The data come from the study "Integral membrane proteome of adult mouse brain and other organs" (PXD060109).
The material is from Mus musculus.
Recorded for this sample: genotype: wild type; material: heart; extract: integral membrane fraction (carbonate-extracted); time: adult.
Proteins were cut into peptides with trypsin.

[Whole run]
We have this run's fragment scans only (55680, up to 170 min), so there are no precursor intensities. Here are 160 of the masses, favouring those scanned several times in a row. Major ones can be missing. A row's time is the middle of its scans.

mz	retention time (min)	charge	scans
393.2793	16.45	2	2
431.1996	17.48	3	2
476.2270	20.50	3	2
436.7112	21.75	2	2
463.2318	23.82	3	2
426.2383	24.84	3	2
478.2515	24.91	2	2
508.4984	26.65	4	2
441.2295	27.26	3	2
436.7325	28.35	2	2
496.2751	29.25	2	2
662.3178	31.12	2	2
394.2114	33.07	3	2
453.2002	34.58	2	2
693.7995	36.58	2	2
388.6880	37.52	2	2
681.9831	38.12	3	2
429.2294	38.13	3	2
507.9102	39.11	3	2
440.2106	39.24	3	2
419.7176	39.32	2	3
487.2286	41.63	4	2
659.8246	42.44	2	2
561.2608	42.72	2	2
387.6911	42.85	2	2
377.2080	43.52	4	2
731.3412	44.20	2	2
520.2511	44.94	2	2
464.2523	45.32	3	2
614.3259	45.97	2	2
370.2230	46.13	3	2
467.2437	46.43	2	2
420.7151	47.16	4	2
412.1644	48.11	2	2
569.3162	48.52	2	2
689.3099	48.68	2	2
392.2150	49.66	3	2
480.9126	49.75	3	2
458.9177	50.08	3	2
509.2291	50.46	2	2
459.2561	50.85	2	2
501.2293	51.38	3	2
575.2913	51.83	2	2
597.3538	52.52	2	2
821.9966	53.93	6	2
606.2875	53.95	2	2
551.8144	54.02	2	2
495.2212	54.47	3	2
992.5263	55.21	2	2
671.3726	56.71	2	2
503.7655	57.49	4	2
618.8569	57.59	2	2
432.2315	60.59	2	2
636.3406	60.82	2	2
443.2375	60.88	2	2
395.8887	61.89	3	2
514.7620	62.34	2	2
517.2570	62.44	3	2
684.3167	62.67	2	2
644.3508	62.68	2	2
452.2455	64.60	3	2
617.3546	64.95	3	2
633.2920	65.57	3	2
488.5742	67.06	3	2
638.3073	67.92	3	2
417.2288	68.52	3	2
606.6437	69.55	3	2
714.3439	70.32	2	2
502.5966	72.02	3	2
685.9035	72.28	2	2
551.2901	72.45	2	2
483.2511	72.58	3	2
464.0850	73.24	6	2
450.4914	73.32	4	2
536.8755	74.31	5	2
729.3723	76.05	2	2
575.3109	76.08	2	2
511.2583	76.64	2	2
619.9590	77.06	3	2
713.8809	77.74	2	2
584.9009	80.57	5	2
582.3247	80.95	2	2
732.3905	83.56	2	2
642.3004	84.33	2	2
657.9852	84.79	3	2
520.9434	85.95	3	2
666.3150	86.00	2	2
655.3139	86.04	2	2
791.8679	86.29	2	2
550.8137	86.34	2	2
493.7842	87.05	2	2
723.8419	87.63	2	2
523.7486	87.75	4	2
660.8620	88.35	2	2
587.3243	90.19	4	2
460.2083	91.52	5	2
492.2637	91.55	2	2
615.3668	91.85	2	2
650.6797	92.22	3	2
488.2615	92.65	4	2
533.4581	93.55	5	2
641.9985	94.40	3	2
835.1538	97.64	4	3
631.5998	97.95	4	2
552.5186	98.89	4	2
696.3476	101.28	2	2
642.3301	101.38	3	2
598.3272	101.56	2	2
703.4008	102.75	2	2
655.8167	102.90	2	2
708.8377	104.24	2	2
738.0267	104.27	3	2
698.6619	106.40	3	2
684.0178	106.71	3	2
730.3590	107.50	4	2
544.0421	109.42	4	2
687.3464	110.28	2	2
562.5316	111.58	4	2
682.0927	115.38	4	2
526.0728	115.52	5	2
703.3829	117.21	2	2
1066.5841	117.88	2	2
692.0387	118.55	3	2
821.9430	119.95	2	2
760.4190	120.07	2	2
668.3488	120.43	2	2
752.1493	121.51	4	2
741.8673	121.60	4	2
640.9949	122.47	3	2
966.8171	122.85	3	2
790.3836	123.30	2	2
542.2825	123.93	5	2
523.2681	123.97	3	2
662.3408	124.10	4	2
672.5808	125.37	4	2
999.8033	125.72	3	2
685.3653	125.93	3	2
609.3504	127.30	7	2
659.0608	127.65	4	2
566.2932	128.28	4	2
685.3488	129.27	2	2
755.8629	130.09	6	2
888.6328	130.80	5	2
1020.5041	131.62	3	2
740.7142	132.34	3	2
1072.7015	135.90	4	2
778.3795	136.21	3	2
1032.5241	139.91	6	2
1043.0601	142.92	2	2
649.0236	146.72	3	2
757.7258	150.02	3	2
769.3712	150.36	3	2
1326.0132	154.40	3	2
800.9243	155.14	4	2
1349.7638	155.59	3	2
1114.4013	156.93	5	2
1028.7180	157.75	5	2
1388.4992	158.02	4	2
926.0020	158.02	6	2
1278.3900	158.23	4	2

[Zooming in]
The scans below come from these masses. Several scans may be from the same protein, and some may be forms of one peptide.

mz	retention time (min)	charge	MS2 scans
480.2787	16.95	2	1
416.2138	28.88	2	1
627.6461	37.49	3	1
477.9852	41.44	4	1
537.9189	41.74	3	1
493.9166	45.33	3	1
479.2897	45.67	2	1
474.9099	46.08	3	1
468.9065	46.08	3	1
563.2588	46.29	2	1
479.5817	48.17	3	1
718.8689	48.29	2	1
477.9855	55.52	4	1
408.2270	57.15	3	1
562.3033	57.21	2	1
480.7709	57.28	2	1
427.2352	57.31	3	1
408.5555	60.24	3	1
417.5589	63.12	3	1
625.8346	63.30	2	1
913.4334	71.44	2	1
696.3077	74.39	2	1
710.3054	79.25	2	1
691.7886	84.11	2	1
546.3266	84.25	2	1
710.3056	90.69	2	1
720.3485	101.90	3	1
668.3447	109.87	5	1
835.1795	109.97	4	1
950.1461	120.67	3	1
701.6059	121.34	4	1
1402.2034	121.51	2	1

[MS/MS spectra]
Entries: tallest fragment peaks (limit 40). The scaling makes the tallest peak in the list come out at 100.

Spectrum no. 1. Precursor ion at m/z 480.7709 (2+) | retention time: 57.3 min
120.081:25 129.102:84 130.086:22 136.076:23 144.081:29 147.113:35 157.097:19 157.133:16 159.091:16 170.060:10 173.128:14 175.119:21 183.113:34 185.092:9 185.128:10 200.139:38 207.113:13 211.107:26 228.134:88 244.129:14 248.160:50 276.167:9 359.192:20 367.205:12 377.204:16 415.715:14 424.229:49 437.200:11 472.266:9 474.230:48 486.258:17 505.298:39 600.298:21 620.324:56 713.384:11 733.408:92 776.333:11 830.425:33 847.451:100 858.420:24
Annotation: {"147.113": "y1 +K", "248.160": "y2 +T", "377.204": "y3 +E", "505.298": "y4 +K", "620.324": "y5 +D", "733.408": "y6 +L", "367.205": "y6^2+", "847.451": "y7 +N", "424.229": "y7^2+", "228.134": "b2 +IN", "713.384": "b6", "129.102": "y1-H2O", "130.086": "y1-NH3", "359.192": "y3-H2O", "830.425": "y7-NH3", "415.715": "y7-NH3^2+", "211.107": "b2-NH3", "200.139": "a2", "244.129": "int(DK)", "486.258": "int(LDKE)"}
Possible sequences:
1) INLDKETK (99%)
From: NADH dehydrogenase [ubiquinone] iron-sulfur protein 6, mitochondrial (Ndufs6, P52503)

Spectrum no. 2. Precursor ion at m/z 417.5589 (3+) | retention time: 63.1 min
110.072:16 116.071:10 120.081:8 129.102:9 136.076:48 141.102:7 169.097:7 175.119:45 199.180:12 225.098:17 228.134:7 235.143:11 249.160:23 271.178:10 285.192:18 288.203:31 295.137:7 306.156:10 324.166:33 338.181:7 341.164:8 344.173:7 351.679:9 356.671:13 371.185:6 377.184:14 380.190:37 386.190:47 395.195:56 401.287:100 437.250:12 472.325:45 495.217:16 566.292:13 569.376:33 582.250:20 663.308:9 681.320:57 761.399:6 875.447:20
Annotation: {"761.399": "y6", "875.447": "y7 +N", "235.143": "a2", "136.076": "imm Y"}
Possible sequences:
1) VYINLDKETK(+27.99) (25%)
2) VYINLDKET(+27.99)K (10%)
3) anything else (65%)
From: NADH dehydrogenase [ubiquinone] iron-sulfur protein 6, mitochondrial (Ndufs6, P52503), if the peptide is right

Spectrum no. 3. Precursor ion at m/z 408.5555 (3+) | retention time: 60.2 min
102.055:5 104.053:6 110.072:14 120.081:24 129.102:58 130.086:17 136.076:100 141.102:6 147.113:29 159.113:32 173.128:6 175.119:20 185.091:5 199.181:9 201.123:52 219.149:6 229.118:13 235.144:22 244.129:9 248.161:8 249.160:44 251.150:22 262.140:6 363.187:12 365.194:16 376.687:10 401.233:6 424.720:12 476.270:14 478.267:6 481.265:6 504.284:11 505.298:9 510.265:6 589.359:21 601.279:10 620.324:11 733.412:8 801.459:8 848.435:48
Against scan 1, this peptide measures about 263.12 Da heavier. Recurring here: scan 1's y1, y2, y4, y5 and y6.
Annotation: {"147.113": "y1 +K", "248.161": "y2 +T", "505.298": "y4 +KE", "620.324": "y5 +D", "733.412": "y6 +L", "848.435": "y7 +N(+0.98)", "424.720": "y7^2+", "481.265": "y8^2+ +I", "129.102": "y1-H2O", "130.086": "y1-NH3", "235.144": "a2", "102.055": "imm E", "136.076": "imm Y"}
Possible sequences:
1) VYIN(+0.98)LDKETK (99%)
From: NADH dehydrogenase [ubiquinone] iron-sulfur protein 6, mitochondrial (Ndufs6, P52503)

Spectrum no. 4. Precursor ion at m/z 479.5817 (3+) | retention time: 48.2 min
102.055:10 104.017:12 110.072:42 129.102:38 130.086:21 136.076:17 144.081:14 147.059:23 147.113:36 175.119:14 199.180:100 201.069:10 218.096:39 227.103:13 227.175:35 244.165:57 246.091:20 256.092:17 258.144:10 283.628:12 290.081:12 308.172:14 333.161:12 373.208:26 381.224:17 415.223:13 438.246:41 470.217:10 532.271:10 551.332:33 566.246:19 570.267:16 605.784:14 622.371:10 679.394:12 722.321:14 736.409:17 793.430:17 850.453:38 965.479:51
Annotation: {"147.113": "y1 +K", "244.165": "y2 +P", "381.224": "y3 +H", "438.246": "y4 +G", "551.332": "y5 +L", "622.371": "y6 +A", "679.394": "y7 +G", "736.409": "y8 +G", "793.430": "y9 +G", "850.453": "y10 +G", "965.479": "y11 +D", "570.267": "y12^2+ +C(+71.04)", "605.784": "y13^2+ +A", "227.175": "b2 +II", "129.102": "y1-H2O", "130.086": "y1-NH3", "199.180": "a2", "218.096": "int(AC(+71.04)-CO)", "246.091": "int(AC(+71.04))", "290.081": "int(C(+71.04)D)", "308.172": "int(LGH)", "110.072": "imm H"}
Possible sequences:
1) IIAC(+71.04)DGGGGALGHPK (90%)
From: NADH dehydrogenase [ubiquinone] iron-sulfur protein 6, mitochondrial (Ndufs6, P52503)

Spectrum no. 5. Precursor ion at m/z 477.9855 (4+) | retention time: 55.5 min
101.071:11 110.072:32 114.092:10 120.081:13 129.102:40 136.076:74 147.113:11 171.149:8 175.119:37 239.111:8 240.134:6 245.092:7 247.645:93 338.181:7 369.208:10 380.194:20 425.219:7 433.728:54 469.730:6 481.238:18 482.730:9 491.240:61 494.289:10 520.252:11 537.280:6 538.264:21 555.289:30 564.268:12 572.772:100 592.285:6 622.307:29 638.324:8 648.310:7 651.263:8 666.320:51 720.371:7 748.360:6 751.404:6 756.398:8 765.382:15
Annotation: {"175.119": "y1 +R", "494.289": "y3 +YR", "247.645": "y3^2+", "369.208": "y5^2+ +KD", "433.728": "y6^2+ +E", "491.240": "y7^2+ +D", "572.772": "y8^2+ +Y", "622.307": "y9^2+ +V", "380.194": "b3 +(+27.99)-ITH", "481.238": "b4 +T", "538.264": "b5 +G", "666.320": "b6 +Q", "765.382": "b7 +V", "592.285": "y4-NH3", "720.371": "y5-NH3", "425.219": "y6-NH3^2+", "482.730": "y7-NH3^2+", "564.268": "y8-NH3^2+", "520.252": "b5-H2O", "648.310": "b6-H2O", "748.360": "b7-NH3", "114.092": "a1", "638.324": "a6", "101.071": "imm Q", "110.072": "imm H", "136.076": "imm Y"}
Possible sequences:
1) (+27.99)-ITHTGQVYDEKDYRR (75%)
2) IT(+27.99)HTGQVYDEKDYRR (10%)
3) anything else (15%)
From: NADH dehydrogenase [ubiquinone] iron-sulfur protein 6, mitochondrial (Ndufs6, P52503)

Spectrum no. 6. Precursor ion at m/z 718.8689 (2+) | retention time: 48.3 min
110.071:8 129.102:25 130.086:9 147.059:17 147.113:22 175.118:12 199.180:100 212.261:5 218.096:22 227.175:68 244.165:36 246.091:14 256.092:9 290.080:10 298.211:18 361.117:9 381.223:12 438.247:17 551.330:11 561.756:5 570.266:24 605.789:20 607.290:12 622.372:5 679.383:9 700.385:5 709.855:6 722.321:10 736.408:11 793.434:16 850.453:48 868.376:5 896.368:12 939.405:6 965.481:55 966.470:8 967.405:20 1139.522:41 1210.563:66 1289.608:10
The same neutral mass as scan 4, at another charge and at about the same time. The peaks in common include scan 4's y6, y7, y8, y9, y10, y11, y12^2+ and y13^2+.
Annotation: {"147.113": "y1 +K", "244.165": "y2 +P", "381.223": "y3 +H", "438.247": "y4 +G", "551.330": "y5 +L", "622.372": "y6 +A", "679.383": "y7 +G", "736.408": "y8 +G", "793.434": "y9 +G", "850.453": "y10 +G", "965.481": "y11 +D", "1139.522": "y12 +C(+71.04)", "570.266": "y12^2+", "1210.563": "y13 +A", "605.789": "y13^2+", "227.175": "b2 +II", "298.211": "b3 +A", "129.102": "y1-H2O", "130.086": "y1-NH3", "561.756": "y12-NH3^2+", "199.180": "a2", "709.855": "precursor-H2O^2+", "218.096": "int(AC(+71.04)-CO)", "246.091": "int(AC(+71.04))", "290.080": "int(C(+71.04)D)", "361.117": "int(AC(+71.04)D)", "110.071": "imm H"}
Possible sequences:
1) IIAC(+71.04)DGGGGALGHPK (90%)
From: NADH dehydrogenase [ubiquinone] iron-sulfur protein 6, mitochondrial (Ndufs6, P52503)

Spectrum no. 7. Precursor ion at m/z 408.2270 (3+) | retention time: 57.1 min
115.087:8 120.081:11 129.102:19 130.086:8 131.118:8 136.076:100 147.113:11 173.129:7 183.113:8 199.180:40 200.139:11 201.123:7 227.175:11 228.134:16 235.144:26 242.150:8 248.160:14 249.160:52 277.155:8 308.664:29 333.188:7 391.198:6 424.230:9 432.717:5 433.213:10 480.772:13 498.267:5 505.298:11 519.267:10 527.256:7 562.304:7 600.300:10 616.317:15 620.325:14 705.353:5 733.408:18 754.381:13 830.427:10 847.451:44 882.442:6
Compared with scan 3, the neutral mass is about 0.99 Da lighter. Shared peaks include that scan's y1, y2, y4, y5 and y6. Moved by the same mass, divided by the ion's charge: scan 3's y7 to 847.451, y7^2+ to 424.230, y8^2+ to 480.772.
Annotation: {"147.113": "y1 +K", "248.160": "y2 +T", "505.298": "y4 +KE", "620.325": "y5 +D", "733.408": "y6 +L", "847.451": "y7 +N", "424.230": "y7^2+", "480.772": "y8^2+ +I", "562.304": "y9^2+ +Y", "129.102": "y1-H2O", "130.086": "y1-NH3", "830.427": "y7-NH3", "235.144": "a2", "200.139": "int(IN-CO)", "228.134": "int(IN)", "249.160": "int(YI-CO)", "277.155": "int(YI)", "391.198": "int(YIN)", "136.076": "imm Y"}
Possible sequences:
1) VYINLDKETK (99%)
From: NADH dehydrogenase [ubiquinone] iron-sulfur protein 6, mitochondrial (Ndufs6, P52503)

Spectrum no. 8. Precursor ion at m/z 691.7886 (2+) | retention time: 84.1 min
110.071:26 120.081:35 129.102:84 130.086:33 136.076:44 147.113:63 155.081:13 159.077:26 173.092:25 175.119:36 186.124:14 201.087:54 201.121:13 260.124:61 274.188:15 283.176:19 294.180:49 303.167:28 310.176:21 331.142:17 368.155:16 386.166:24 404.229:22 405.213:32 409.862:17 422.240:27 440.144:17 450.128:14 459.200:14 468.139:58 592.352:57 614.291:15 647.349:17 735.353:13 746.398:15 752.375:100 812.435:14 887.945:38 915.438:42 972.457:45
Annotation: {"147.113": "y1 +K", "294.180": "y2 +F", "422.240": "y3 +Q", "752.375": "y6 +C(+57.02)GL", "915.438": "y7 +Y", "972.457": "y8 +G", "159.077": "b2 +TG", "260.124": "b3 +T", "468.139": "b5 +C(+47.98)G", "129.102": "y1-H2O", "130.086": "y1-NH3", "404.229": "y3-H2O", "405.213": "y3-NH3", "735.353": "y6-NH3", "450.128": "b5-H2O", "440.144": "a5", "331.142": "int(C(+57.02)GL)", "459.200": "int(C(+57.02)GLQ)", "120.081": "imm F", "136.076": "imm Y"}
Possible sequences:
1) TGTC(+47.98)GYC(+57.02)GLQFK (90%)
From: NADH dehydrogenase [ubiquinone] iron-sulfur protein 6, mitochondrial (Ndufs6, P52503)

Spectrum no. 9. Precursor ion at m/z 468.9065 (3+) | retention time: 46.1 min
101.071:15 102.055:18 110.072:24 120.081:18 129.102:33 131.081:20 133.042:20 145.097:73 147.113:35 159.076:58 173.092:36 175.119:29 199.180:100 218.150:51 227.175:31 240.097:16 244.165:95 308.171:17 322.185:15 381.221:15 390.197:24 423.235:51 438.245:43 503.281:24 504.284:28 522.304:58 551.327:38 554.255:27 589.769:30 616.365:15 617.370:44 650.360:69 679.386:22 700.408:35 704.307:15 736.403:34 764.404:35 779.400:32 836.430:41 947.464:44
Against scan 6, this peptide measures about 32.03 Da lighter. Shared peaks include scan 6's b2, y1, y2, y3, y4, y5, y7 and y8. Shifted by that mass, divided by the ion's charge: that scan's y12^2+ to 554.255, y13^2+ to 589.769.
Annotation: {"147.113": "y1 +K", "244.165": "y2 +P", "381.221": "y3 +H", "438.245": "y4 +G", "551.327": "y5 +L", "679.386": "y7 +GA", "736.403": "y8 +G", "947.464": "y11 +D(-18.01)GG", "554.255": "y12^2+ +C(+57.02)", "589.769": "y13^2+ +A", "227.175": "b2 +II", "129.102": "y1-H2O", "199.180": "a2", "308.171": "int(LGH)", "110.072": "imm H", "133.042": "imm C(cam)"}
Possible sequences:
1) IIAC(+57.02)D(-18.01)GGGGALGHPK (85%)
2) anything else (15%)
From: NADH dehydrogenase [ubiquinone] iron-sulfur protein 6, mitochondrial (Ndufs6, P52503)

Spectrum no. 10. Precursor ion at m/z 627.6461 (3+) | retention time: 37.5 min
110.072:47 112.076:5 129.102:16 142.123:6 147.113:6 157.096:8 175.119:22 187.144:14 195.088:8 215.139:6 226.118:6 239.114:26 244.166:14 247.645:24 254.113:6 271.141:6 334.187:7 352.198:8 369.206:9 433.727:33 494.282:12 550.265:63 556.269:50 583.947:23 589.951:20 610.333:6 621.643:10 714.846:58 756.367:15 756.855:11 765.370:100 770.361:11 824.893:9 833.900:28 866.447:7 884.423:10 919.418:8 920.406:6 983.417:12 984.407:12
Annotation: {"175.119": "y1 +R", "494.282": "y3 +YR", "247.645": "y3^2+", "866.447": "y6 +EKD", "433.727": "y6^2+", "714.846": "y11^2+", "765.370": "y12^2+ +T", "833.900": "y13^2+ +H", "556.269": "y13^3+", "884.423": "y14^2+ +T", "589.951": "y14^3+", "215.139": "b2 +IT", "352.198": "b3 +H", "756.367": "y12-H2O^2+", "756.855": "y12-NH3^2+", "824.893": "y13-H2O^2+", "334.187": "b3-H2O", "187.144": "a2", "621.643": "precursor-H2O^3+", "239.114": "int(TH)", "110.072": "imm H"}
Possible sequences:
1) ITHTGQVYDEKDYRR (99%)
From: NADH dehydrogenase [ubiquinone] iron-sulfur protein 6, mitochondrial (Ndufs6, P52503)

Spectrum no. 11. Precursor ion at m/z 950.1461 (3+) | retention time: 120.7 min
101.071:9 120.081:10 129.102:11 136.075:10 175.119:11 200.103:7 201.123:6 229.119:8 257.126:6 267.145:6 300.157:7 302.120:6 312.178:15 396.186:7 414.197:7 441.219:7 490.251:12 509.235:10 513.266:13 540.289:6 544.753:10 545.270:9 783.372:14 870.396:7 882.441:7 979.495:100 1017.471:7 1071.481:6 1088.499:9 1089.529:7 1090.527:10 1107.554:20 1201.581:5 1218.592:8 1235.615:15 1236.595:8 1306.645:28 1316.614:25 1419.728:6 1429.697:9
Annotation: {"175.119": "y1 +R", "312.178": "y2 +H", "441.219": "y3 +E", "540.289": "y4 +V", "783.372": "y6 +NE", "882.441": "y7 +V", "979.495": "y8 +P", "490.251": "y8^2+", "1107.554": "y9 +Q", "1235.615": "y10 +Q", "1306.645": "y11 +A", "1419.728": "y12 +I", "414.197": "b3 +(+27.99)-QKE", "513.266": "b4 +V", "870.396": "b7 +NEN", "1017.471": "b8 +F", "509.235": "b8^2+", "1088.499": "b9 +A", "544.753": "b9^2+", "1201.581": "b10 +I", "1316.614": "b11 +D", "1429.697": "b12 +L", "1090.527": "y9-NH3", "545.270": "y9-H2O^2+", "1218.592": "y10-NH3", "267.145": "b2-H2O", "396.186": "b3-H2O", "1071.481": "b9-NH3", "200.103": "int(AQ)", "201.123": "int(EV-CO)", "229.119": "int(EV)", "257.126": "int(QQ)", "300.157": "int(AID)", "101.071": "imm Q", "120.081": "imm F"}
Possible sequences:
1) (+27.99)-QKEVNENFAIDLIAQQPVNEVEHR (90%)
From: NADH dehydrogenase [ubiquinone] iron-sulfur protein 6, mitochondrial (Ndufs6, P52503)

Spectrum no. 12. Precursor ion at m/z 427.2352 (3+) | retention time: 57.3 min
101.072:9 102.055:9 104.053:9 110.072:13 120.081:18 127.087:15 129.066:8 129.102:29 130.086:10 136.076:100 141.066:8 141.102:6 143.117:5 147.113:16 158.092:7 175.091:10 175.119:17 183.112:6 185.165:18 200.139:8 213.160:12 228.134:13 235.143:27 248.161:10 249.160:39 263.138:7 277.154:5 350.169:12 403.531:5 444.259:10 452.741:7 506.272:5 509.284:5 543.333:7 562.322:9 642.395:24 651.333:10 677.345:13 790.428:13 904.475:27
Against scan 7, this peptide measures about 57.02 Da heavier. The peaks in common include scan 7's y1 and y2. Moved by the same mass, divided by the ion's charge: that scan's y4 to 562.322, y5 to 677.345, y6 to 790.428, y7 to 904.475, y7^2+ to 452.741.
Annotation: {"147.113": "y1 +K", "248.161": "y2 +T", "562.322": "y4 +K(+57.02)E", "677.345": "y5 +D", "790.428": "y6 +L", "904.475": "y7 +N", "452.741": "y7^2+", "509.284": "y8^2+ +I", "263.138": "b2 +VY", "129.102": "y1-H2O", "130.086": "y1-NH3", "235.143": "a2", "200.139": "int(IN-CO)", "228.134": "int(IN)", "249.160": "int(YI-CO)", "277.154": "int(YI)", "102.055": "imm E", "136.076": "imm Y"}
Possible sequences:
1) VYINLDK(+57.02)ETK (70%)
2) VYINLDKE(+57.02)TK (5%)
3) anything else (25%)
From: NADH dehydrogenase [ubiquinone] iron-sulfur protein 6, mitochondrial (Ndufs6, P52503), if the peptide is right

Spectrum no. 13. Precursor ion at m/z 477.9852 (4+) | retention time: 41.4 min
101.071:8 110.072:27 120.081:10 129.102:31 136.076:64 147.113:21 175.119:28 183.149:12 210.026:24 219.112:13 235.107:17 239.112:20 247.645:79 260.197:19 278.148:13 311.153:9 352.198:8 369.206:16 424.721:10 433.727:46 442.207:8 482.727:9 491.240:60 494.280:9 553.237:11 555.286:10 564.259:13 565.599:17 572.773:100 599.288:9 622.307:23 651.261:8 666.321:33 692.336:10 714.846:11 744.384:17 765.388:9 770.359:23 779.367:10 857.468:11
Against scan 10, this peptide measures about 28.00 Da heavier. Shared peaks include that scan's b3, y1, y3, y3^2+, y6^2+ and y11^2+. Shifted by that mass, divided by the ion's charge: that scan's y12^2+ to 779.367, y13^3+ to 565.599, y14^3+ to 599.288.
Annotation: {"175.119": "y1 +R", "494.280": "y3 +YR", "247.645": "y3^2+", "369.206": "y5^2+ +KD", "433.727": "y6^2+ +E", "491.240": "y7^2+ +D", "572.773": "y8^2+ +Y", "622.307": "y9^2+ +V", "714.846": "y11^2+ +GQ", "779.367": "y12^2+ +T(+27.99)", "565.599": "y13^3+ +H", "599.288": "y14^3+ +T", "352.198": "b3 +ITH", "666.321": "b6 +T(+27.99)GQ", "765.388": "b7 +V", "424.721": "y6-H2O^2+", "482.727": "y7-NH3^2+", "564.259": "y8-NH3^2+", "770.359": "y12-H2O^2+", "239.112": "int(TH)", "101.071": "imm Q", "110.072": "imm H", "136.076": "imm Y"}
Possible sequences:
1) ITHT(+27.99)GQVYDEKDYRR (85%)
2) anything else (15%)
From: NADH dehydrogenase [ubiquinone] iron-sulfur protein 6, mitochondrial (Ndufs6, P52503)

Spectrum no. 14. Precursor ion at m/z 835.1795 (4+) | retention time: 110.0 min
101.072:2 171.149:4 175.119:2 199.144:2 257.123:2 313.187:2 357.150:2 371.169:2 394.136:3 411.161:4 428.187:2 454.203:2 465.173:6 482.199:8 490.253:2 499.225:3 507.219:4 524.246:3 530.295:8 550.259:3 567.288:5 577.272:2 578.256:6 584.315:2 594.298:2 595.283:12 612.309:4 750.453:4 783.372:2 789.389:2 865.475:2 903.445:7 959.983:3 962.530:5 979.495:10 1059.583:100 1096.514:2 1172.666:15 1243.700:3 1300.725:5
Relative to scan 11, the neutral mass is about 489.27 Da heavier. The peaks in common include scan 11's y1, y6, y8 and y8^2+. Shifted by that mass, divided by the ion's charge: that scan's b9^2+ to 789.389 (b13^2+ here).
Annotation: {"175.119": "y1 +R", "783.372": "y6", "979.495": "y8 +PV", "490.253": "y8^2+", "789.389": "b13^2+", "903.445": "b15^2+ +ID", "959.983": "b16^2+ +L", "101.072": "imm Q"}
Possible sequences:
1) FVDRQKEVNENFAIDLIAQQPVNEVEHR (60%)
2) anything else (40%)
From: NADH dehydrogenase [ubiquinone] iron-sulfur protein 6, mitochondrial (Ndufs6, P52503), if the peptide is right

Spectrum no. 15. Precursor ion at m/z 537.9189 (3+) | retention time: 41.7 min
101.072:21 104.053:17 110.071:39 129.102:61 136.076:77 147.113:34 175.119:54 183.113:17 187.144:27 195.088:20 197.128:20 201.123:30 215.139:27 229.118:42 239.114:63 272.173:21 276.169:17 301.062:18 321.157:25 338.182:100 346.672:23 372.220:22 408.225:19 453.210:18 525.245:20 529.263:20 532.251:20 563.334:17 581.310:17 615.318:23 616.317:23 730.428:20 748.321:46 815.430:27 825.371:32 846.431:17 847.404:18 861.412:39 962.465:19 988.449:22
Annotation: {"175.119": "y1 +R", "338.182": "y2 +Y", "453.210": "y3 +D", "581.310": "y4 +K", "825.371": "y6 +DE", "988.449": "y7 +Y", "239.114": "b2 +TH", "525.245": "b5 +TGQ", "321.157": "y2-NH3", "346.672": "y5-H2O^2+", "532.251": "precursor-NH3^3+", "101.072": "imm Q", "110.071": "imm H", "136.076": "imm Y"}
Possible sequences:
1) THTGQVYDEKDYR (99%)
From: NADH dehydrogenase [ubiquinone] iron-sulfur protein 6, mitochondrial (Ndufs6, P52503)

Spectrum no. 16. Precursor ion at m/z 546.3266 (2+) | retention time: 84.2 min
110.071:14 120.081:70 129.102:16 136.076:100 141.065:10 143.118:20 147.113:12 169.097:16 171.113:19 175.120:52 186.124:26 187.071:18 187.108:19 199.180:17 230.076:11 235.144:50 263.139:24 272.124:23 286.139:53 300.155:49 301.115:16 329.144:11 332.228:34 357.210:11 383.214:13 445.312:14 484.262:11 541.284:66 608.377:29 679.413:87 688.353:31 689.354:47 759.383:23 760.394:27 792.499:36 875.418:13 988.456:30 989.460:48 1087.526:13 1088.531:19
Annotation: {"147.113": "y1 +K", "679.413": "y5", "792.499": "y6 +L", "300.155": "b3 +AID", "129.102": "y1-H2O", "136.076": "imm Y"}
Possible sequences:
1) AIDLYKQLK (40%)
2) anything else (60%)
From: Inhibitor of nuclear factor kappa-B kinase subunit alpha (Chuk, Q60680), if the peptide is right
Probable second peptide in the scan: LGDVYVNDAFGTAHR [z=3] - b2 171.113, y1 175.120, b3 286.139, y3 383.214, y4 484.262, y5 541.284, y6 688.353, y9 988.456, y10 1087.526

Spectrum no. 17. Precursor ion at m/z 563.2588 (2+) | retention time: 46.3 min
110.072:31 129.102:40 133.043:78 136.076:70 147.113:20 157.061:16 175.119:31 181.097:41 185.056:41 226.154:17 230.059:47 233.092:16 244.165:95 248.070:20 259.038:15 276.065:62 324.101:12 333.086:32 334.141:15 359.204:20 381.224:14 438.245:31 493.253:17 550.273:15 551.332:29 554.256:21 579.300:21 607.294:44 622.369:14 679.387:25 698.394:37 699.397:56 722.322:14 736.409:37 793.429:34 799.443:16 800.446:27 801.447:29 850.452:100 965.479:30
Compared with scan 9, this peptide measures about 279.19 Da lighter. Shared peaks include scan 9's y1, y2, y3, y4, y5, y7 and y8.
Annotation: {"147.113": "y1 +K", "244.165": "y2 +P", "381.224": "y3 +H", "438.245": "y4 +G", "551.332": "y5 +L", "622.369": "y6 +A", "679.387": "y7 +G", "736.409": "y8 +G", "793.429": "y9 +G", "850.452": "y10 +G", "965.479": "y11 +D", "276.065": "b2 +C(+57.02)D", "333.086": "b3 +G", "129.102": "y1-H2O", "226.154": "y2-H2O", "133.043": "a1", "248.070": "a2", "554.256": "precursor-H2O^2+", "110.072": "imm H"}
Possible sequences:
1) C(+57.02)DGGGGALGHPK (99%)
From: NADH dehydrogenase [ubiquinone] iron-sulfur protein 6, mitochondrial (Ndufs6, P52503)

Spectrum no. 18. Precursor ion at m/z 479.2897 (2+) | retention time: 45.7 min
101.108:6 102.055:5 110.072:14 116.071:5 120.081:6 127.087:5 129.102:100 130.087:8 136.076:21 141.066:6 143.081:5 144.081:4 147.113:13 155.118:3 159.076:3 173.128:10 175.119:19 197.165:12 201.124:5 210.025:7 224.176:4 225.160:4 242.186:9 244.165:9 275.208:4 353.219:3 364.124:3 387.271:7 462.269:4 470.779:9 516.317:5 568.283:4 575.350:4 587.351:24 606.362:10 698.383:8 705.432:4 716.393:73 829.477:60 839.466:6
Annotation: {"175.119": "y1 +R", "387.271": "y3 +IV", "516.317": "y4 +E", "587.351": "y5 +A", "716.393": "y6 +E", "829.477": "y7 +L", "242.186": "b2 +KL", "698.383": "y6-H2O", "224.176": "b2-H2O", "225.160": "b2-NH3", "353.219": "b3-H2O", "101.108": "a1", "470.779": "precursor-NH3^2+", "102.055": "imm E"}
Possible sequences:
1) KLEAEIVR (99%)
From: Sphingosine-1-phosphate lyase 1 (Sgpl1, Q8R0X7)

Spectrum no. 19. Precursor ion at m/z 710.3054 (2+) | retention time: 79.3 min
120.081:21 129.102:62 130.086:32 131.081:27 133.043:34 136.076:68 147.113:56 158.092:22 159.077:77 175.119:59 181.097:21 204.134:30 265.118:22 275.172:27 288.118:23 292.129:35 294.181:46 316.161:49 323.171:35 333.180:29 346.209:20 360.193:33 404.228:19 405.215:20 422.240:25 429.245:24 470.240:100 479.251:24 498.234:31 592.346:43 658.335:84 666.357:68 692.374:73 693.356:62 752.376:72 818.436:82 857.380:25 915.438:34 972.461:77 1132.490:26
Relative to scan 8, the neutral mass is about 37.03 Da heavier. Recurring here: scan 8's b2, y1, y2, y3, y6, y7 and y8.
Annotation: {"147.113": "y1 +K", "294.181": "y2 +F", "422.240": "y3 +Q", "592.346": "y5 +GL", "752.376": "y6 +C(+57.02)", "915.438": "y7 +Y", "972.461": "y8 +G", "1132.490": "y9 +C(+57.02)", "159.077": "b2 +TG", "288.118": "b3 +T(+27.99)", "129.102": "y1-H2O", "130.086": "y1-NH3", "404.228": "y3-H2O", "405.215": "y3-NH3", "131.081": "a2", "120.081": "imm F", "133.043": "imm C(cam)", "136.076": "imm Y"}
Possible sequences:
1) TGT(+27.99)C(+57.02)GYC(+57.02)GLQFK (70%)
2) (+27.99)-TGTC(+57.02)GYC(+57.02)GLQFK (15%)
3) anything else (15%)
From: NADH dehydrogenase [ubiquinone] iron-sulfur protein 6, mitochondrial (Ndufs6, P52503)

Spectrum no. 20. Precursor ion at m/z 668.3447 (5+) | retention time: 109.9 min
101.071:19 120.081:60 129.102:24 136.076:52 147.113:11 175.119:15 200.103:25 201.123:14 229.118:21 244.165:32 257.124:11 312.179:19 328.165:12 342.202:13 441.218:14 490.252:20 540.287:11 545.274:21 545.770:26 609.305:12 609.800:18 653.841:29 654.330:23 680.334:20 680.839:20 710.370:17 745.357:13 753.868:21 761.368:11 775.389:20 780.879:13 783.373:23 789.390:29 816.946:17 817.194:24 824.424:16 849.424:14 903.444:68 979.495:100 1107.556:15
Compared with scan 11, this peptide measures about 489.27 Da heavier. Recurring here: scan 11's y1, y2, y3, y4, y6, y8, y8^2+ and y9. Moved by the same mass, divided by the ion's charge: scan 11's b8^2+ to 753.868 (b12^2+ here), b9^2+ to 789.390 (b13^2+ here).
Annotation: {"175.119": "y1 +R", "312.179": "y2 +H", "441.218": "y3 +E", "540.287": "y4 +V", "783.373": "y6 +NE", "979.495": "y8 +PV", "490.252": "y8^2+", "1107.556": "y9 +Q", "710.370": "y12^2+ +IAQ", "824.424": "y14^2+ +DL", "680.334": "b11^2+", "753.868": "b12^2+ +F", "789.390": "b13^2+ +A", "903.444": "b15^2+ +ID", "545.274": "y9-H2O^2+", "545.770": "y9-NH3^2+", "609.305": "y10-H2O^2+", "609.800": "y10-NH3^2+", "745.357": "b12-NH3^2+", "780.879": "b13-NH3^2+", "200.103": "int(AQ)", "201.123": "int(EV-CO)", "229.118": "int(EV)", "257.124": "int(QQ)", "342.202": "int(IDL)", "101.071": "imm Q", "120.081": "imm F", "680.839": "b11^2+ isotope"}
Possible sequences:
1) FVDRQKEVNENFAIDLIAQQPVNEVEHR (99%)
From: NADH dehydrogenase [ubiquinone] iron-sulfur protein 6, mitochondrial (Ndufs6, P52503)

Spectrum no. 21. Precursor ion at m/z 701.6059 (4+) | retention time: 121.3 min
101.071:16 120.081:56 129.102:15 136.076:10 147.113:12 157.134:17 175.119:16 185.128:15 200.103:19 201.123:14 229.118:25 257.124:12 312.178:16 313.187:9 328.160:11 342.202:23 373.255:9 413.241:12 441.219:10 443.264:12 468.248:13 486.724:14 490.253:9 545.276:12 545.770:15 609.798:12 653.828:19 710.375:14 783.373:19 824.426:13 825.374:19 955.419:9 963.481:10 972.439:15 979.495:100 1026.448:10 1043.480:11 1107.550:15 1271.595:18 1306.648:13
Relative to scan 11, this peptide measures about 45.02 Da lighter. The peaks in common include scan 11's y1, y2, y3, y6, y8, y8^2+, y9 and y11. Moved by the same mass, divided by the ion's charge: scan 11's b4 to 468.248, b7 to 825.374, b8 to 972.439, b8^2+ to 486.724, b9 to 1043.480.
Annotation: {"175.119": "y1 +R", "312.178": "y2 +H", "441.219": "y3 +E", "783.373": "y6 +NEV", "979.495": "y8 +PV", "490.253": "y8^2+", "1107.550": "y9 +Q", "1306.648": "y11 +AQ", "653.828": "y11^2+", "710.375": "y12^2+ +I", "824.426": "y14^2+ +DL", "468.248": "b4", "825.374": "b7 +NEN", "972.439": "b8 +F", "486.724": "b8^2+", "1043.480": "b9 +A", "1271.595": "b11 +ID", "545.276": "y9-H2O^2+", "545.770": "y9-NH3^2+", "609.798": "y10-NH3^2+", "955.419": "b8-NH3", "1026.448": "b9-NH3", "157.134": "int(AI-CO)", "185.128": "int(AI)", "200.103": "int(AQ)", "201.123": "int(EV-CO)", "229.118": "int(EV)", "257.124": "int(QQ)", "313.187": "int(IAQ)", "328.160": "int(AQQ)", "342.202": "int(IDL)", "413.241": "int(AIDL)", "101.071": "imm Q", "120.081": "imm F"}
Possible sequences:
1) (-17.03)-QKEVNENFAIDLIAQQPVNEVEHR (99%)
From: NADH dehydrogenase [ubiquinone] iron-sulfur protein 6, mitochondrial (Ndufs6, P52503)

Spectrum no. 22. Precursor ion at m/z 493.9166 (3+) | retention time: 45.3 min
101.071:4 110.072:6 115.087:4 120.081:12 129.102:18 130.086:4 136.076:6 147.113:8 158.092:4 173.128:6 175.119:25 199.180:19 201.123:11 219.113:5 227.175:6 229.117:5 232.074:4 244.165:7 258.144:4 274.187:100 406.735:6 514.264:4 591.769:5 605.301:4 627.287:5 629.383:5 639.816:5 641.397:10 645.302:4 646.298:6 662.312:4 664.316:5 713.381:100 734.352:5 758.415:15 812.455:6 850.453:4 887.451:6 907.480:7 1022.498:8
Compared with scan 4, this peptide measures about 43.00 Da heavier. The peaks in common include that scan's b2, y1 and y2. Shifted by that mass, divided by the ion's charge: that scan's y12^2+ to 591.769, y13^2+ to 627.287.
Annotation: {"147.113": "y1 +K", "244.165": "y2 +P", "850.453": "y9", "907.480": "y10 +G", "1022.498": "y11 +D", "591.769": "y12^2+ +C(+57.02)", "627.287": "y13^2+ +A", "227.175": "b2 +II", "129.102": "y1-H2O", "130.086": "y1-NH3", "199.180": "a2", "110.072": "imm H"}
Possible sequences:
1) IIAC(+57.02)DGGGGALGH(+57.02)PK (65%)
2) anything else (35%)
From: NADH dehydrogenase [ubiquinone] iron-sulfur protein 6, mitochondrial (Ndufs6, P52503), if the peptide is right

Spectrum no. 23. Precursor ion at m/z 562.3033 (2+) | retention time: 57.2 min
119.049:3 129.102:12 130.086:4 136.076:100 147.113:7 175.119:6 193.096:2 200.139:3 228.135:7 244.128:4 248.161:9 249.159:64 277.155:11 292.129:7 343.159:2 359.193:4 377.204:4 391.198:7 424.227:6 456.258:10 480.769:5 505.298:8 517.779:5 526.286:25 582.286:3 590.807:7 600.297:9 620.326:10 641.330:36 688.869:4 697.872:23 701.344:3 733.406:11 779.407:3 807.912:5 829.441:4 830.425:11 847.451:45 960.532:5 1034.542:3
Against scan 7, the neutral mass is about 99.07 Da lighter. The peaks in common include that scan's y1, y2, y4, y5, y6, y7, y7^2+ and y8^2+.
Annotation: {"147.113": "y1 +K", "248.161": "y2 +T", "377.204": "y3 +E", "505.298": "y4 +K", "620.326": "y5 +D", "733.406": "y6 +L", "847.451": "y7 +N", "424.227": "y7^2+", "960.532": "y8 +I", "480.769": "y8^2+", "277.155": "b2 +YI", "391.198": "b3 +N", "129.102": "y1-H2O", "130.086": "y1-NH3", "359.193": "y3-H2O", "829.441": "y7-H2O", "830.425": "y7-NH3", "249.159": "a2", "200.139": "int(IN-CO)", "228.135": "int(IN)", "244.128": "int(DK)", "343.159": "int(NLD)", "136.076": "imm Y"}
Possible sequences:
1) YINLDKETK (99%)
From: NADH dehydrogenase [ubiquinone] iron-sulfur protein 6, mitochondrial (Ndufs6, P52503)

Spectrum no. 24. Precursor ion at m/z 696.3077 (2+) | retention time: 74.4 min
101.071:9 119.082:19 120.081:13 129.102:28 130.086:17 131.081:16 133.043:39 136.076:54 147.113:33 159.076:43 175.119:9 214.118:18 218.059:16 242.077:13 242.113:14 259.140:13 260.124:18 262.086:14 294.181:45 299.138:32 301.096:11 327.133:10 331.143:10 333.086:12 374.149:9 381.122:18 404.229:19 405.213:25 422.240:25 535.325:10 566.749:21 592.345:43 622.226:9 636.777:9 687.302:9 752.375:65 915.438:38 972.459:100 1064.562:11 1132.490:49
Compared with scan 8, this peptide measures about 9.04 Da heavier. The peaks in common include that scan's b2, b3, y1, y2, y3, y6, y7 and y8.
Annotation: {"147.113": "y1 +K", "294.181": "y2 +F", "422.240": "y3 +Q", "535.325": "y4 +L", "592.345": "y5 +G", "752.375": "y6 +C(+57.02)", "915.438": "y7 +Y", "972.459": "y8 +G", "1132.490": "y9 +C(+57.02)", "566.749": "y9^2+", "159.076": "b2 +TG", "260.124": "b3 +T", "129.102": "y1-H2O", "130.086": "y1-NH3", "404.229": "y3-H2O", "405.213": "y3-NH3", "636.777": "y11-H2O^2+", "242.113": "b3-H2O", "622.226": "b6-H2O", "131.081": "a2", "687.302": "precursor-H2O^2+", "218.059": "int(C(+57.02)G)", "262.086": "int(TC(+57.02))", "331.143": "int(C(+57.02)GL)", "381.122": "int(C(+57.02)GY)", "101.071": "imm Q", "120.081": "imm F", "133.043": "imm C(cam)", "136.076": "imm Y"}
Possible sequences:
1) TGTC(+57.02)GYC(+57.02)GLQFK (99%)
From: NADH dehydrogenase [ubiquinone] iron-sulfur protein 6, mitochondrial (Ndufs6, P52503)

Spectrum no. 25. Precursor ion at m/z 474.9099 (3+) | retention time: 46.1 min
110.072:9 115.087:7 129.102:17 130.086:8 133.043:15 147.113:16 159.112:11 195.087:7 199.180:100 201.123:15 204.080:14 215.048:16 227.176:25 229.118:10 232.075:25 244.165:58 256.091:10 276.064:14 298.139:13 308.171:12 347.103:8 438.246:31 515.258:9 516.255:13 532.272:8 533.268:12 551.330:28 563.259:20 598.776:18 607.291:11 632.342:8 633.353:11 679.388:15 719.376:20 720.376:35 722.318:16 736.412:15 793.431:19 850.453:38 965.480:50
Against scan 6, this peptide measures about 14.02 Da lighter. Shared peaks include that scan's y2, y4, y5, y7, y8, y9, y10 and y11. Moved by the same mass, divided by the ion's charge: scan 6's y12^2+ to 563.259, y13^2+ to 598.776.
Annotation: {"147.113": "y1 +K", "244.165": "y2 +P", "438.246": "y4 +GH", "551.330": "y5 +L", "679.388": "y7 +GA", "736.412": "y8 +G", "793.431": "y9 +G", "850.453": "y10 +G", "965.480": "y11 +D", "563.259": "y12^2+ +C(+57.02)", "598.776": "y13^2+ +A", "227.176": "b2 +II", "129.102": "y1-H2O", "130.086": "y1-NH3", "199.180": "a2", "195.087": "int(GH)", "204.080": "int(AC(+57.02)-CO)", "232.075": "int(AC(+57.02))", "276.064": "int(C(+57.02)D)", "308.171": "int(LGH)", "347.103": "int(AC(+57.02)D)", "110.072": "imm H", "133.043": "imm C(cam)"}
Possible sequences:
1) IIAC(+57.02)DGGGGALGHPK (99%)
From: NADH dehydrogenase [ubiquinone] iron-sulfur protein 6, mitochondrial (Ndufs6, P52503)

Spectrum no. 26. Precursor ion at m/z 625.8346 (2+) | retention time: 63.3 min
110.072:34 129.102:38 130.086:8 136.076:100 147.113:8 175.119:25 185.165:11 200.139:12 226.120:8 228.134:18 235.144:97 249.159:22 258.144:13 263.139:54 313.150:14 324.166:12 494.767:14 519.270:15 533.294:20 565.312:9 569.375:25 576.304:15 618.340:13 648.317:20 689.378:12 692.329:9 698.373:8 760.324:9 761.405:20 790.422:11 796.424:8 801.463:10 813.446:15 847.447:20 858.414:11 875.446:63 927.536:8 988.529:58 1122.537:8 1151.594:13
Compared with scan 7, the neutral mass is about 28.00 Da heavier. Recurring here: scan 7's y1. Shifted by that mass, divided by the ion's charge: that scan's y4 to 533.294, y5 to 648.317, y6 to 761.405, y7 to 875.446, y8^2+ to 494.767.
Annotation: {"147.113": "y1 +K", "533.294": "y4 +KET(+27.99)", "648.317": "y5 +D", "761.405": "y6 +L", "875.446": "y7 +N", "988.529": "y8 +I", "494.767": "y8^2+", "1151.594": "y9 +Y", "576.304": "y9^2+", "263.139": "b2 +VY", "129.102": "y1-H2O", "130.086": "y1-NH3", "258.144": "y2-H2O", "858.414": "y7-NH3", "235.144": "a2", "200.139": "int(IN-CO)", "228.134": "int(IN)", "136.076": "imm Y"}
Possible sequences:
1) VYINLDKET(+27.99)K (90%)
From: NADH dehydrogenase [ubiquinone] iron-sulfur protein 6, mitochondrial (Ndufs6, P52503)

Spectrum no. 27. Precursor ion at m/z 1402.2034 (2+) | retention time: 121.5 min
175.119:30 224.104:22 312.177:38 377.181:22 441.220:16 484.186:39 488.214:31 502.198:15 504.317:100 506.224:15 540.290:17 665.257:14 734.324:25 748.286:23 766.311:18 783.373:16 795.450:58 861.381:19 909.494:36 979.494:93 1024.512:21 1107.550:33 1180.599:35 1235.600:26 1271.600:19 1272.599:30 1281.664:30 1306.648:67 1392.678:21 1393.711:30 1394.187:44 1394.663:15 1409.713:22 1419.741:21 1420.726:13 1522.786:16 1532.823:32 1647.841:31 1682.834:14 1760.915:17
The same neutral mass as scan 21, at another charge and at about the same time. Recurring here: scan 21's b11, y1, y2, y3, y6, y8, y9 and y11.
Annotation: {"175.119": "y1 +R", "312.177": "y2 +H", "441.220": "y3 +E", "540.290": "y4 +V", "783.373": "y6 +NE", "979.494": "y8 +PV", "1107.550": "y9 +Q", "1235.600": "y10 +Q", "1306.648": "y11 +A", "1419.741": "y12 +I", "1532.823": "y13 +L", "1647.841": "y14 +D", "1760.915": "y15 +I", "1271.600": "b11"}
Possible sequences:
1) (-17.03)-QKEVNENFAIDLIAQQPVNEVEHR (99%)
From: NADH dehydrogenase [ubiquinone] iron-sulfur protein 6, mitochondrial (Ndufs6, P52503)

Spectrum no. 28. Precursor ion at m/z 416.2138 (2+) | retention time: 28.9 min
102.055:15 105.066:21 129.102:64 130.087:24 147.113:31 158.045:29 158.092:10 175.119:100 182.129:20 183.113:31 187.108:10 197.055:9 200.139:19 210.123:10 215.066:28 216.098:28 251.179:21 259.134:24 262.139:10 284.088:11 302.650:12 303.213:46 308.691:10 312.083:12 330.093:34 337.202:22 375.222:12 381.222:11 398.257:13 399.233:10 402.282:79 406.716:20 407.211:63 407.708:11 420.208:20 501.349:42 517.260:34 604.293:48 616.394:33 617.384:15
Annotation: {"147.113": "y1 +K", "420.208": "y4 +SGE", "517.260": "y5 +P", "259.134": "y5^2+", "604.293": "y6 +S", "302.650": "y6^2+", "129.102": "y1-H2O", "130.087": "y1-NH3", "210.123": "b2-H2O", "200.139": "a2", "407.211": "precursor-H2O^2+", "102.055": "imm E"}
Possible sequences:
1) QVSPSGEK (98%)
From: NADH dehydrogenase [ubiquinone] iron-sulfur protein 6, mitochondrial (Ndufs6, P52503)

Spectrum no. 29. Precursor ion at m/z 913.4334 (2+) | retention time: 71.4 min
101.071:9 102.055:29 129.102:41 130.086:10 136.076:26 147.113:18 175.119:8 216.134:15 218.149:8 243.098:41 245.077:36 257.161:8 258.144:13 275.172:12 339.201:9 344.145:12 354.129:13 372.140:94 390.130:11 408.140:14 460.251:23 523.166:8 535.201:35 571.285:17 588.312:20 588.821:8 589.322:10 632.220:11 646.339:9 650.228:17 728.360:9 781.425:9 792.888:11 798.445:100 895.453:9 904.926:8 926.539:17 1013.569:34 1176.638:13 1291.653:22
Annotation: -
Possible sequences: no confident match

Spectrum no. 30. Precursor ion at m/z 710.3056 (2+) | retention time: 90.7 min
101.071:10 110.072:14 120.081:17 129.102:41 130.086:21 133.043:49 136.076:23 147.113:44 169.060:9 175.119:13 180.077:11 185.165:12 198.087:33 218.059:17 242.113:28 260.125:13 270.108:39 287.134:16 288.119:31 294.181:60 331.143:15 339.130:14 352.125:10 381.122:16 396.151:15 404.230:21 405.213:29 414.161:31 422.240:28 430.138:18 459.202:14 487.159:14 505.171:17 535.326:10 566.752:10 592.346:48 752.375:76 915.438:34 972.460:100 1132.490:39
Against scan 24, this peptide measures about 28.00 Da heavier. Shared peaks include scan 24's y3, y4, y5, y6, y7, y8, y9 and y9^2+. Shifted by that mass: that scan's b3 to 288.119.
Annotation: {"147.113": "y1 +K", "294.181": "y2 +F", "422.240": "y3 +Q", "535.326": "y4 +L", "592.346": "y5 +G", "752.375": "y6 +C(+57.02)", "915.438": "y7 +Y", "972.460": "y8 +G", "1132.490": "y9 +C(+57.02)", "566.752": "y9^2+", "288.119": "b3 +(+27.99)-TGT", "505.171": "b5 +C(+57.02)G", "129.102": "y1-H2O", "130.086": "y1-NH3", "404.230": "y3-H2O", "405.213": "y3-NH3", "169.060": "b2-H2O", "270.108": "b3-H2O", "430.138": "b4-H2O", "487.159": "b5-H2O", "260.125": "a3", "218.059": "int(C(+57.02)G)", "331.143": "int(C(+57.02)GL)", "381.122": "int(C(+57.02)GY)", "459.202": "int(C(+57.02)GLQ)", "101.071": "imm Q", "120.081": "imm F", "133.043": "imm C(cam)", "136.076": "imm Y"}
Possible sequences:
1) (+27.99)-TGTC(+57.02)GYC(+57.02)GLQFK (85%)
2) anything else (15%)
From: NADH dehydrogenase [ubiquinone] iron-sulfur protein 6, mitochondrial (Ndufs6, P52503)

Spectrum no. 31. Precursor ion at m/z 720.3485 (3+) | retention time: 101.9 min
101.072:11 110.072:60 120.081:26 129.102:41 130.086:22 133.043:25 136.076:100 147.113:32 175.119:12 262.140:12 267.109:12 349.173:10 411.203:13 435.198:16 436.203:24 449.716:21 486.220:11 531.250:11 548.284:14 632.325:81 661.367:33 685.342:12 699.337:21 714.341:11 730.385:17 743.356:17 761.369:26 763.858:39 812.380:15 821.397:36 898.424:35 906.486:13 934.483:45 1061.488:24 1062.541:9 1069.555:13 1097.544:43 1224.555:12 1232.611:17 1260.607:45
Annotation: -
Possible sequences: none found

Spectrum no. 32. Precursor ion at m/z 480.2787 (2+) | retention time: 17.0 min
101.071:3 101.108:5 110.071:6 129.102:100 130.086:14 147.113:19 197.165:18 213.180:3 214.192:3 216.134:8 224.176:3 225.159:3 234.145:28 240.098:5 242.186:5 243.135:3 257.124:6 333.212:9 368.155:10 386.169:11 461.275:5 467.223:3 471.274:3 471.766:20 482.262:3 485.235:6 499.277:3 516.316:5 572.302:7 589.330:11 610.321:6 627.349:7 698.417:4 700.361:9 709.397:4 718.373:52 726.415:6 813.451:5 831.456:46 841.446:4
Annotation: {"147.113": "y1 +K", "234.145": "y2 +S", "333.212": "y3 +V", "461.275": "y4 +Q", "589.330": "y5 +Q", "718.373": "y6 +E", "831.456": "y7 +I", "242.186": "b2 +KI", "627.349": "b5 +EQQ", "726.415": "b6 +V", "813.451": "b7 +S", "129.102": "y1-H2O", "130.086": "y1-NH3", "216.134": "y2-H2O", "572.302": "y5-NH3", "700.361": "y6-H2O", "224.176": "b2-H2O", "225.159": "b2-NH3", "482.262": "b4-NH3", "610.321": "b5-NH3", "101.108": "a1", "214.192": "a2", "698.417": "a6", "471.274": "precursor-H2O^2+", "471.766": "precursor-NH3^2+", "243.135": "int(IE)", "257.124": "int(QQ)", "368.155": "int(EQQ-H2O)", "386.169": "int(EQQ)", "485.235": "int(EQQV)", "101.071": "imm Q"}
Possible sequences:
1) KIEQQVSK (99%)
From: Sphingosine-1-phosphate lyase 1 (Sgpl1, Q8R0X7)

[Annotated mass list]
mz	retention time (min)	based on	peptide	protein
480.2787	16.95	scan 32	KIEQQVSK	Sgpl1
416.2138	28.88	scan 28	QVSPSGEK	Ndufs6
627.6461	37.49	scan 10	ITHTGQVYDEKDYRR	Ndufs6
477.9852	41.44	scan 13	ITHT(+27.99)GQVYDEKDYRR	Ndufs6
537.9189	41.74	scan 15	THTGQVYDEKDYR	Ndufs6
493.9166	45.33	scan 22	IIAC(+57.02)DGGGGALGH(+57.02)PK (uncertain)	Ndufs6, if the peptide is right
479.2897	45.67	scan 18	KLEAEIVR	Sgpl1
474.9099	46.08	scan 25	IIAC(+57.02)DGGGGALGHPK	Ndufs6
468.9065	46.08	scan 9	IIAC(+57.02)D(-18.01)GGGGALGHPK	Ndufs6
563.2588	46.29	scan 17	C(+57.02)DGGGGALGHPK	Ndufs6
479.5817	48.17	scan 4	IIAC(+71.04)DGGGGALGHPK	Ndufs6
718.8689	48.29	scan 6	IIAC(+71.04)DGGGGALGHPK	Ndufs6
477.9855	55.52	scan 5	(+27.99)-ITHTGQVYDEKDYRR (site uncertain)	Ndufs6
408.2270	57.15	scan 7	VYINLDKETK	Ndufs6
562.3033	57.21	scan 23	YINLDKETK	Ndufs6
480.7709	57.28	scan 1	INLDKETK	Ndufs6
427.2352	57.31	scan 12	VYINLDK(+57.02)ETK (uncertain)	Ndufs6, if the peptide is right
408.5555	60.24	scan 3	VYIN(+0.98)LDKETK	Ndufs6
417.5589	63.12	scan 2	VYINLDKETK(+27.99) (only a guess)	Ndufs6, if the peptide is right
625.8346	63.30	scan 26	VYINLDKET(+27.99)K	Ndufs6
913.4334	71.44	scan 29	no label	-
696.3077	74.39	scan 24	TGTC(+57.02)GYC(+57.02)GLQFK	Ndufs6
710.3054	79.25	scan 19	TGT(+27.99)C(+57.02)GYC(+57.02)GLQFK (site uncertain)	Ndufs6
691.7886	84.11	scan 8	TGTC(+47.98)GYC(+57.02)GLQFK	Ndufs6
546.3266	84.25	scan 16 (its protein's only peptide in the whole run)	AIDLYKQLK (only a guess)	Chuk, if the peptide is right (rests on one peptide)
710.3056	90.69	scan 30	(+27.99)-TGTC(+57.02)GYC(+57.02)GLQFK	Ndufs6
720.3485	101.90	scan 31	no label	-
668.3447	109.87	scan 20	FVDRQKEVNENFAIDLIAQQPVNEVEHR	Ndufs6
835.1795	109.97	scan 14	FVDRQKEVNENFAIDLIAQQPVNEVEHR (uncertain)	Ndufs6, if the peptide is right
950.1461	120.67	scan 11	(+27.99)-QKEVNENFAIDLIAQQPVNEVEHR	Ndufs6
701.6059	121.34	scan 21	(-17.03)-QKEVNENFAIDLIAQQPVNEVEHR	Ndufs6
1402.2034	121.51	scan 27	(-17.03)-QKEVNENFAIDLIAQQPVNEVEHR	Ndufs6

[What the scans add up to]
- Scans 1, 3, 4, 5, 6, 7, 8, 9, 10, 11, 13, 15, 17, 19, 20, 21, 23, 24, 25, 26, 27, 28 and 30: 11 peptides of NADH dehydrogenase [ubiquinone] iron-sulfur protein 6, mitochondrial (Ndufs6, P52503). These scans cover residues 23-45 and 48-112 of its 116 residues. Scans 2, 12, 14 and 22 may belong here too.
- Scans 18 and 32: 2 peptides of Sphingosine-1-phosphate lyase 1 (Sgpl1, Q8R0X7). These scans cover residues 87-94 and 183-190 of its 568 residues.